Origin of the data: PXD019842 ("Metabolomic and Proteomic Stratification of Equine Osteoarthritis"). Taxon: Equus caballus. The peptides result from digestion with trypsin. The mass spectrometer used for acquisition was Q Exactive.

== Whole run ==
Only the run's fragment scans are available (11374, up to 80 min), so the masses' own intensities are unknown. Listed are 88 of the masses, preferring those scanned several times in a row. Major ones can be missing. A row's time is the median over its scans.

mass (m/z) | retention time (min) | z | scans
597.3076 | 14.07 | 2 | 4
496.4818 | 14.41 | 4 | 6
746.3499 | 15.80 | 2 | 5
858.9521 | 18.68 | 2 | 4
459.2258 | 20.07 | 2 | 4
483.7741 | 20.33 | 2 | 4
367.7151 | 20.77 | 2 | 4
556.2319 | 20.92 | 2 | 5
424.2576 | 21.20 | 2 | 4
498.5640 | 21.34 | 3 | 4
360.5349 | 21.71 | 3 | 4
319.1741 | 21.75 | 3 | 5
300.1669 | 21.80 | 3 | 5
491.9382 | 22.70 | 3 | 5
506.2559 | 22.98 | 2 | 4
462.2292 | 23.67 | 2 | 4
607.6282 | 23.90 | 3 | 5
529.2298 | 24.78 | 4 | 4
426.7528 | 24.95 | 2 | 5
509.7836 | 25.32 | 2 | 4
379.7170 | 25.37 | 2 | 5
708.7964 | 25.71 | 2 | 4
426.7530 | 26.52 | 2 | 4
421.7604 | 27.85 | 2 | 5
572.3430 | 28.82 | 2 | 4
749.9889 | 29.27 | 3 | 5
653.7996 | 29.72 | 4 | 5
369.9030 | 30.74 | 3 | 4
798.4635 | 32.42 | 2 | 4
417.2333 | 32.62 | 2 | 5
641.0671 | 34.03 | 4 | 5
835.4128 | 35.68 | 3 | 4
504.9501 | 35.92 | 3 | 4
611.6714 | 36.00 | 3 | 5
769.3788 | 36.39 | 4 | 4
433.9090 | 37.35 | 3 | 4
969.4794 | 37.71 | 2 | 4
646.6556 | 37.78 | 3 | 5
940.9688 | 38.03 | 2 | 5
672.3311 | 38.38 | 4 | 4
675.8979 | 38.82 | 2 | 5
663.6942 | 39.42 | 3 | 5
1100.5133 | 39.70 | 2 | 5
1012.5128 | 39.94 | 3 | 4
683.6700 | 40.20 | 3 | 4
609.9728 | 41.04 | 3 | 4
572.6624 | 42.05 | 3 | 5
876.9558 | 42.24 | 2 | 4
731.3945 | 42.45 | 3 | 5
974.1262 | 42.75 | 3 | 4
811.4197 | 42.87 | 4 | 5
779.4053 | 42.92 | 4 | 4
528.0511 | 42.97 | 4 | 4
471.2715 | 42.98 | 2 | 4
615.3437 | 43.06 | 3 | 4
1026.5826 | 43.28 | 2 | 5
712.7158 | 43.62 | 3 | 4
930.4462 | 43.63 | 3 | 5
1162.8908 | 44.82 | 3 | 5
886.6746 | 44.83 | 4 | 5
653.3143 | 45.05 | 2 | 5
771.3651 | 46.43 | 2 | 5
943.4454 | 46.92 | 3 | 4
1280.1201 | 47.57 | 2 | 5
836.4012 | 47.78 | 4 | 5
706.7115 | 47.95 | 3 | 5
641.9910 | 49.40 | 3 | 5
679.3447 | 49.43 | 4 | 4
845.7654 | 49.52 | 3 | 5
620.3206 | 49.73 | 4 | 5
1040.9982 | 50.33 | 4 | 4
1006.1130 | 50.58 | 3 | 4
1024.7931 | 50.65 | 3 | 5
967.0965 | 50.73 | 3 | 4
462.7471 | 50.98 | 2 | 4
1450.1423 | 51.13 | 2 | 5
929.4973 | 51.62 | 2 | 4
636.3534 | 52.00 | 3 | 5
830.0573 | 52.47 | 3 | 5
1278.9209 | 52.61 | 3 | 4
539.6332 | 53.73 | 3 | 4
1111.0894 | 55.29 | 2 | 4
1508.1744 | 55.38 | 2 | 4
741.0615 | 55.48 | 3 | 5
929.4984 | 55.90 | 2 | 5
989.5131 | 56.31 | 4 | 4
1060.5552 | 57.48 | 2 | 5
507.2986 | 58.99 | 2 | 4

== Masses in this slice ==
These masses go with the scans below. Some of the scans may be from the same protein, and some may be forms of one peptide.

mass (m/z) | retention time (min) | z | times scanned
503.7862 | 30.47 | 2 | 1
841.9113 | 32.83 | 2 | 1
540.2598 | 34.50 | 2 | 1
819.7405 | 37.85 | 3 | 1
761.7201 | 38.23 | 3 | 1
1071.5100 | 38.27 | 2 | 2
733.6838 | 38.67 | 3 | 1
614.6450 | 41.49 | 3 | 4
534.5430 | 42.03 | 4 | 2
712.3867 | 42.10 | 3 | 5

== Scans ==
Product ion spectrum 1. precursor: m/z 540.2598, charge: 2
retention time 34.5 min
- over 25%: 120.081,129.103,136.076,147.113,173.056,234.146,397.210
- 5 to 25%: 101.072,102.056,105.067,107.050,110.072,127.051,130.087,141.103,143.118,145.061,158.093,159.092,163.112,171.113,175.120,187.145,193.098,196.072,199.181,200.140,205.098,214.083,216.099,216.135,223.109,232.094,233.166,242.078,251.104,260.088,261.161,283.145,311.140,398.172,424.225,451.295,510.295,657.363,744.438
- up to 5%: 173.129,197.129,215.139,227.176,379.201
Best match: DGSYFLYSK [good, 90%]; alternatively DGSYFIYSK [speculative, 10%]
I/L variants: identical fragment masses.
Source protein: Immunoglobulin heavy constant mu (IGHM, H9GZQ9)
What each peak is (first sequence): 120.081: imm F; 129.103: y1-H2O; 130.087: y1-NH3; 136.076: imm Y; 145.061: a2; 147.113: y1; 173.056: b2; 216.135: y2-H2O; 223.109: int SY-CO; 232.094: a3; 233.166: int FL-CO; 234.146: y2; 242.078: b3-H2O; 251.104: int SY; 260.088: b3; 261.161: int FL; 283.145: int YF-CO; 311.140: int YF; 379.201: y3-H2O; 397.210: y3; 398.172: int SYF; 424.225: int YFL; 510.295: y4; 657.363: y5

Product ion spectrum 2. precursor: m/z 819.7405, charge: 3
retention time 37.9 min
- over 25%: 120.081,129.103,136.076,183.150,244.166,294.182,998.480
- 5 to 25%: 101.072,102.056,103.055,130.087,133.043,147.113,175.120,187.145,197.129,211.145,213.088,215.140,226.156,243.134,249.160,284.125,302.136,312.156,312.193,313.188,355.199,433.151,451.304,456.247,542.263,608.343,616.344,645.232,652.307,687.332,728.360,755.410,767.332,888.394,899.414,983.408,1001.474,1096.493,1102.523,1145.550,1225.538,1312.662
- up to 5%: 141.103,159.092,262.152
Best match: SSESPKAPDVFPLTIC[+57.0215]GNTPDPK [firm, 99%]
Source protein: Immunoglobulin heavy constant mu (IGHM, H9GZQ9)
What each peak is: 102.056: imm E; 120.081: imm F; 129.103: y1-H2O; 130.087: y1-NH3; 133.043: imm C(cam); 147.113: y1; 183.150: int PL-CO; 187.145: int LT-CO; 197.129: int LT-H2O; 211.145: int PL; 213.088: int PD; 215.140: int LT; 226.156: y2-H2O; 244.166: y2; 284.125: int APD; 294.182: int PLT-H2O; 312.156: int PDV; 312.193: int PLT; 313.188: int SPK; 433.151: int C[+57.0215]GNT; 456.247: y4; 608.343: int PKAPDV; 687.332: b7; 728.360: y7; 888.394: y8; 899.414: b9; 998.480: b10; 1001.474: y9; 1102.523: y10; 1145.550: b11; 1312.662: y12

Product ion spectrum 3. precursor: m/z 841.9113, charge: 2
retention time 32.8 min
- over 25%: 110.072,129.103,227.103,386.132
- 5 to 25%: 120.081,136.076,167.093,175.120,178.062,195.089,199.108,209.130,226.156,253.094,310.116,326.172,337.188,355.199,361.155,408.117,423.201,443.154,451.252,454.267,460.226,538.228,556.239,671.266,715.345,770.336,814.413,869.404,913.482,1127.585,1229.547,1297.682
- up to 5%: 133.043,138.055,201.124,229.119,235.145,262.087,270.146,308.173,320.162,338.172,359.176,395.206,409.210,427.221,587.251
Best match: KPEVTC[+57.0215]VVVDLGHDD [firm, 99%]
Source protein: Immunoglobulin heavy constant mu (IGHM, H9GZQ9)
What each peak is: 110.072: imm H; 133.043: imm C(cam); 167.093: int GH-CO; 195.089: int GH; 199.108: int PE-CO; 201.124: int VT; 209.130: b2-NH3; 226.156: b2; 227.103: int PE; 229.119: int EV; 253.094: int HD; 262.087: int TC[+57.0215]; 308.173: int LGH; 310.116: int GHD; 326.172: int PEV; 337.188: b3-H2O; 338.172: b3-NH3; 355.199: b3; 359.176: int C[+57.0215]VV; 361.155: int VTC[+57.0215]; 386.132: y3; 423.201: int DLGH; 427.221: int PEVT; 443.154: y4; 454.267: b4; 460.226: int VTC[+57.0215]V; 538.228: y5-H2O; 556.239: y5; 587.251: int PEVTC[+57.0215]; 671.266: y6; 715.345: b6; 770.336: y7; 814.413: b7; 869.404: y8; 913.482: b8; 1127.585: b10; 1229.547: y11; 1297.682: b12

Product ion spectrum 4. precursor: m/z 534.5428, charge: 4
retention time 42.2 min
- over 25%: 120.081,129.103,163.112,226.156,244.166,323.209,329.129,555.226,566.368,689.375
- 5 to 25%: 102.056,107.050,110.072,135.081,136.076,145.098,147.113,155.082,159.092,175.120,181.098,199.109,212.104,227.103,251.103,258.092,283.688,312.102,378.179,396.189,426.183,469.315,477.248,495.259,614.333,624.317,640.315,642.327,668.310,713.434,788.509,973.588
Best match: C[+57.0215]PAPELPGGPSVFIFPPKPK [firm, 99%]
Source protein: Immunoglobulin heavy constant mu (IGHM, H9GZQ9)
What each peak is: 102.056: imm E; 120.081: imm F; 129.103: y1-H2O; 147.113: y1; 155.082: int PG; 199.109: int PE-CO; 212.104: int PGG; 226.156: y2-H2O; 227.103: int PE; 244.166: y2; 258.092: b2; 283.688: y5^2+; 323.209: int PPK; 329.129: b3; 396.189: int PGGPS; 426.183: b4; 469.315: y4; 495.259: int PGGPSV; 555.226: b5; 566.368: y5; 640.315: a6; 668.310: b6; 713.434: y6; 973.588: y8

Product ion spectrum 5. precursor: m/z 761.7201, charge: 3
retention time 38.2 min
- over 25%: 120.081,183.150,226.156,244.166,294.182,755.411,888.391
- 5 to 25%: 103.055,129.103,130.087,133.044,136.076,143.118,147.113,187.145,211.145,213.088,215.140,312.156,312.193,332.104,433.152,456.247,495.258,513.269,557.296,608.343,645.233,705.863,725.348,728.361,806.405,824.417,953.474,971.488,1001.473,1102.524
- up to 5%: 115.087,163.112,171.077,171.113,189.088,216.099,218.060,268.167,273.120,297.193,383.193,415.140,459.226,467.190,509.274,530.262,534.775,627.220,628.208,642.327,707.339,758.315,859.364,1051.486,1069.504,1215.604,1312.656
Compared with scan 2, this peptide measures about 174.06 Da lighter. Recurring here: that scan's y1, y2, y4, y7, y8, y9, y10 and y12. Moved by the same mass: that scan's b7 to 513.269 (b5 here), b9 to 725.348 (b7 here), b10 to 824.417 (b8 here), b11 to 971.488 (b9 here).
Best match: ESPKAPDVFPLTIC[+57.0215]GNTPDPK [firm, 99%]
Source protein: Immunoglobulin heavy constant mu (IGHM, H9GZQ9)
What each peak is: 120.081: imm F; 129.103: y1-H2O; 130.087: y1-NH3; 133.044: imm C(cam); 147.113: y1; 183.150: int PL-CO; 187.145: int LT-CO; 189.088: a2; 211.145: int PL; 213.088: int PD; 215.140: int LT; 216.099: int NT; 218.060: int C[+57.0215]G; 226.156: y2-H2O; 244.166: y2; 273.120: int GNT; 294.182: int PLT-H2O; 297.193: int PKA; 312.156: int PDV; 312.193: int PLT; 332.104: int C[+57.0215]GN; 383.193: int APDV; 433.152: int C[+57.0215]GNT; 456.247: y4; 459.226: int PDVF; 495.258: b5-H2O; 509.274: int PKAPD; 513.269: b5; 534.775: b10^2+; 557.296: y5; 608.343: int PKAPDV; 642.327: int PLTIC[+57.0215]G; 707.339: b7-H2O; 725.348: b7; 728.361: y7; 806.405: b8-H2O; 824.417: b8; 888.391: y8; 953.474: b9-H2O; 971.488: b9; 1001.473: y9; 1102.524: y10; 1215.604: y11; 1312.656: y12

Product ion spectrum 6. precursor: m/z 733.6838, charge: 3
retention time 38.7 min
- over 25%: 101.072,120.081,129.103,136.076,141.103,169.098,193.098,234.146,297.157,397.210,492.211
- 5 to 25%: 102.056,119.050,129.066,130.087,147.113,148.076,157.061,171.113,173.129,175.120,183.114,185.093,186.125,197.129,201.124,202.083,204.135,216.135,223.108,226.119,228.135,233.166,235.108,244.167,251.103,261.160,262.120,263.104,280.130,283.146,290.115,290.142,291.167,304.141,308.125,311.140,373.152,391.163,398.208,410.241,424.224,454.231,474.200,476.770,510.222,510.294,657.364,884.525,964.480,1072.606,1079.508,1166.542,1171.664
Compared with scan 1, this peptide measures about 1119.52 Da heavier. Shared peaks include scan 1's y1, y2, y3, y4 and y5.
Best match: [+57.0215]-YSTTPAQLNSDGSYFLYSK [fair, 75%]; alternatively another sequence or form [speculative, 25%]
Source protein: Immunoglobulin heavy constant mu (IGHM, H9GZQ9), if the peptide is right
What each peak is: 101.072: imm Q; 120.081: imm F; 129.103: y1-H2O; 130.087: y1-NH3; 136.076: imm Y; 141.103: int PA-CO; 147.113: y1; 169.098: int PA; 193.098: a1; 202.083: int NS; 216.135: y2-H2O; 223.108: int SY-CO; 228.135: int LN; 233.166: int FL-CO; 234.146: y2; 251.103: int SY; 261.160: int FL; 280.130: a2; 283.146: int YF-CO; 290.115: b2-H2O; 297.157: int PAQ; 308.125: b2; 311.140: int YF; 391.163: b3-H2O; 397.210: y3; 398.208: int TPAQ; 410.241: int PAQL; 424.224: int YFL; 454.231: y7^2+; 492.211: b4-H2O; 510.222: b4; 510.294: y4; 657.364: y5; 964.480: y8; 1079.508: y9; 1166.542: y10

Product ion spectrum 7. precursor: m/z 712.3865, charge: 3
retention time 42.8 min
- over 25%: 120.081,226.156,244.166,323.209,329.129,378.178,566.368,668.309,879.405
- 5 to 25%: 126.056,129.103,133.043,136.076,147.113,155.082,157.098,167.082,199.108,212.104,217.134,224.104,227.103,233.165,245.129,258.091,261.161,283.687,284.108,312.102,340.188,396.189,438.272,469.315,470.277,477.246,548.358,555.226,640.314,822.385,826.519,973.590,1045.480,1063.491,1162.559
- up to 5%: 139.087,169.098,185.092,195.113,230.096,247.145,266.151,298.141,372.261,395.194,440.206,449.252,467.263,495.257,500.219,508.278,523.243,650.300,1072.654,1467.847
The same neutral mass as scan 4, in a different charge state. Recurring here: scan 4's b5, b6, y1, y2, y4, y5, y5^2+ and y8.
Best match: C[+57.0215]PAPELPGGPSVFIFPPKPK [firm, 98%]
Source protein: Immunoglobulin heavy constant mu (IGHM, H9GZQ9)
What each peak is: 120.081: imm F; 129.103: y1-H2O; 133.043: a1; 147.113: y1; 155.082: int PG; 157.098: int PS-CO; 167.082: int PS-H2O; 169.098: int PA; 185.092: int PS; 195.113: int PP; 199.108: int PE-CO; 212.104: int PGG; 217.134: int FP-CO; 226.156: y2-H2O; 227.103: int PE; 230.096: a2; 233.165: int FI-CO; 244.166: y2; 245.129: int FP; 247.145: int VF; 258.091: b2; 261.161: int FI; 266.151: int PAP; 283.687: y5^2+; 298.141: int APE; 323.209: int PPK; 329.129: b3; 340.188: int PEL; 372.261: y3; 395.194: int PAPE; 396.189: int PGGPS; 469.315: y4; 470.277: int FPPK; 495.257: int PGGPSV; 508.278: int PAPEL; 555.226: b5; 566.368: y5; 640.314: a6; 650.300: b6-H2O; 668.309: b6; 822.385: b8; 826.519: y7; 879.405: b9; 973.590: y8; 1045.480: b11-H2O; 1063.491: b11; 1072.654: y9; 1162.559: b12; 1467.847: y14

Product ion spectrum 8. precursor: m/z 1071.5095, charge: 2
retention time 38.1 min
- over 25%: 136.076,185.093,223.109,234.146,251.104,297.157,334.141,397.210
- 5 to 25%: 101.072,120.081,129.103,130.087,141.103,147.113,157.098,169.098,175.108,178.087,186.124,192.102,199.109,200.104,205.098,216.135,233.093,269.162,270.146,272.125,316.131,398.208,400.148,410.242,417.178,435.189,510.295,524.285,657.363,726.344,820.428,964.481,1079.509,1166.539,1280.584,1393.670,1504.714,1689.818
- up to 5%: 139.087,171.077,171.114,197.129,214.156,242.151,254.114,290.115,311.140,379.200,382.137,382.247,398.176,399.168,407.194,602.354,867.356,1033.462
Against scan 1, this peptide measures about 1062.50 Da heavier. Shared peaks include scan 1's y1, y2, y3, y4 and y5.
Best match: YSTTPAQLNSDGSYFLYSK [firm, 99%]
Source protein: Immunoglobulin heavy constant mu (IGHM, H9GZQ9)
What each peak is: 101.072: imm Q; 120.081: imm F; 129.103: y1-H2O; 130.087: y1-NH3; 136.076: imm Y; 141.103: int PA-CO; 147.113: y1; 169.098: int PA; 171.114: int TP-CO; 199.109: int TP; 200.104: int AQ; 214.156: int QL-CO; 216.135: y2-H2O; 223.109: a2; 233.093: b2-H2O; 234.146: y2; 242.151: int QL; 251.104: b2; 270.146: int TPA; 297.157: int PAQ; 311.140: int YF; 334.141: b3-H2O; 379.200: y3-H2O; 397.210: y3; 398.208: int TPAQ; 410.242: int PAQL; 435.189: b4-H2O; 510.295: y4; 524.285: int PAQLN; 657.363: y5; 820.428: y6; 964.481: y8; 1079.509: y9; 1166.539: y10; 1280.584: y11; 1393.670: y12; 1504.714: y13-NH3; 1689.818: y15

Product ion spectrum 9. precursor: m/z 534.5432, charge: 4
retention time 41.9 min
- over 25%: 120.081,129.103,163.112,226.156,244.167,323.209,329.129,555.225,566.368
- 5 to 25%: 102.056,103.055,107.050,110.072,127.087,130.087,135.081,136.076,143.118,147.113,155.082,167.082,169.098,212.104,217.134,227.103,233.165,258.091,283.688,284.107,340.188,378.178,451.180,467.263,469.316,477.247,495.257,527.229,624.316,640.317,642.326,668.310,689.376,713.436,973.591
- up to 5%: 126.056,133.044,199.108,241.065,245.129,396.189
The same precursor as scan 4 and at about the same time. The peaks in common include scan 4's b6, y1, y2, y4, y5, y5^2+, y6 and y8.
Best match: C[+57.0215]PAPELPGGPSVFIFPPKPK [firm, 99%]
Source protein: Immunoglobulin heavy constant mu (IGHM, H9GZQ9)
What each peak is: 102.056: imm E; 120.081: imm F; 127.087: int PG-CO; 129.103: y1-H2O; 130.087: y1-NH3; 133.044: a1; 147.113: y1; 155.082: int PG; 169.098: int PA; 199.108: int PE-CO; 212.104: int PGG; 217.134: int FP-CO; 226.156: y2-H2O; 227.103: int PE; 244.167: y2; 245.129: int FP; 258.091: b2; 283.688: y5^2+; 323.209: int PPK; 329.129: b3; 340.188: int PEL; 396.189: int PGGPS; 469.316: y4; 495.257: int PGGPSV; 527.229: a5; 555.225: b5; 566.368: y5; 640.317: a6; 668.310: b6; 713.436: y6; 973.591: y8

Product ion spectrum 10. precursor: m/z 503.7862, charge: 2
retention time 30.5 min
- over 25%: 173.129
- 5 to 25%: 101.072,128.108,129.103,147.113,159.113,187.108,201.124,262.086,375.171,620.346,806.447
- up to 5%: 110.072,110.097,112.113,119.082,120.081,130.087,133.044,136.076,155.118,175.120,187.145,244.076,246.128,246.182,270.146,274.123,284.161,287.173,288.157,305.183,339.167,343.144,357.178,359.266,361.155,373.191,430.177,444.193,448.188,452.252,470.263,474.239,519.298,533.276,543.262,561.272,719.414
Best match: TVSVTC[+57.0215]LVK [firm, 99%]
Source protein: Immunoglobulin heavy constant mu (IGHM, H9GZQ9)
What each peak is: 129.103: y1-H2O; 130.087: y1-NH3; 133.044: imm C(cam); 147.113: y1; 159.113: int VS-CO; 173.129: a2; 187.108: int VS; 201.124: b2; 244.076: int TC[+57.0215]-H2O; 246.128: int C[+57.0215]L-CO; 246.182: y2; 262.086: int TC[+57.0215]; 270.146: b3-H2O; 274.123: int C[+57.0215]L; 288.157: b3; 343.144: int VTC[+57.0215]-H2O; 359.266: y3; 361.155: int VTC[+57.0215]; 373.191: int C[+57.0215]LV; 375.171: int TC[+57.0215]L; 448.188: int SVTC[+57.0215]; 470.263: b5-H2O; 474.239: int VTC[+57.0215]L; 519.298: y4; 620.346: y5; 719.414: y6; 806.447: y7

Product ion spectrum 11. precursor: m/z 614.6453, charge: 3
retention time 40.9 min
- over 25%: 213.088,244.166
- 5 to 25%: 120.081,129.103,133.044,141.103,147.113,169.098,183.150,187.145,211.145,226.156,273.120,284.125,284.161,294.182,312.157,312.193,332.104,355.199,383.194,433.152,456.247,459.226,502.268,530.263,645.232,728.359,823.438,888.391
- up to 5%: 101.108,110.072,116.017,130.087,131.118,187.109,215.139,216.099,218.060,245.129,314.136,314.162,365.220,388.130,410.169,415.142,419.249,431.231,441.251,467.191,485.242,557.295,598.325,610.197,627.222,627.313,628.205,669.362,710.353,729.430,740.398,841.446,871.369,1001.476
Compared with scan 5, this peptide measures about 441.22 Da lighter. Shared peaks include scan 5's y1, y2, y4, y5, y7, y8 and y9. Moved by the same mass: that scan's b7 to 284.125 (b3 here), b8 to 383.194 (b4 here), b9 to 530.263 (b5 here).
Best match: APDVFPLTIC[+57.0215]GNTPDPK [firm, 99%]
Source protein: Immunoglobulin heavy constant mu (IGHM, H9GZQ9)
What each peak is: 101.108: imm K; 120.081: imm F; 129.103: y1-H2O; 130.087: y1-NH3; 133.044: imm C(cam); 141.103: a2; 147.113: y1; 169.098: b2; 183.150: int PL-CO; 187.145: int LT-CO; 211.145: int PL; 213.088: int PD; 215.139: int LT; 216.099: int NT; 218.060: int C[+57.0215]G; 226.156: y2-H2O; 244.166: y2; 245.129: int FP; 273.120: int GNT; 284.125: b3; 294.182: int PLT-H2O; 312.157: int PDV; 312.193: int PLT; 314.136: int TPD; 332.104: int C[+57.0215]GN; 355.199: a4; 383.194: b4; 433.152: int C[+57.0215]GNT; 456.247: y4; 459.226: int PDVF; 502.268: a5; 530.263: b5; 557.295: y5; 627.313: b6; 669.362: int PDVFPL; 710.353: y7-H2O; 728.359: y7; 740.398: b7; 823.438: b8-H2O; 841.446: b8; 871.369: y8-NH3; 888.391: y8; 1001.476: y9

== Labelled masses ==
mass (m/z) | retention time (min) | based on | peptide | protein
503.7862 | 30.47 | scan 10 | TVSVTC[+57.0215]LVK | IGHM
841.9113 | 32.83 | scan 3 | KPEVTC[+57.0215]VVVDLGHDD | IGHM
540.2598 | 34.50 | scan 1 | DGSYFLYSK | IGHM
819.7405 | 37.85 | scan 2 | SSESPKAPDVFPLTIC[+57.0215]GNTPDPK | IGHM
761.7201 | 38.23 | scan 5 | ESPKAPDVFPLTIC[+57.0215]GNTPDPK | IGHM
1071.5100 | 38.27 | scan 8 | YSTTPAQLNSDGSYFLYSK | IGHM
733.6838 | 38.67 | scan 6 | [+57.0215]-YSTTPAQLNSDGSYFLYSK (uncertain) | IGHM, if the peptide is right
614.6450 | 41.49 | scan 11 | APDVFPLTIC[+57.0215]GNTPDPK | IGHM
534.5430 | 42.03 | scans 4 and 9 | C[+57.0215]PAPELPGGPSVFIFPPKPK | IGHM
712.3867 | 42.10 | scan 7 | C[+57.0215]PAPELPGGPSVFIFPPKPK | IGHM

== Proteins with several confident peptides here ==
- Scans 1, 2, 3, 4, 5, 7, 8, 9, 10 and 11: 8 peptides of Immunoglobulin heavy constant mu (IGHM, H9GZQ9). These scans cover residues 129-151, 236-255, 263-277, 369-377 and 400-418 of its 525 residues. Scan 6 may belong here too.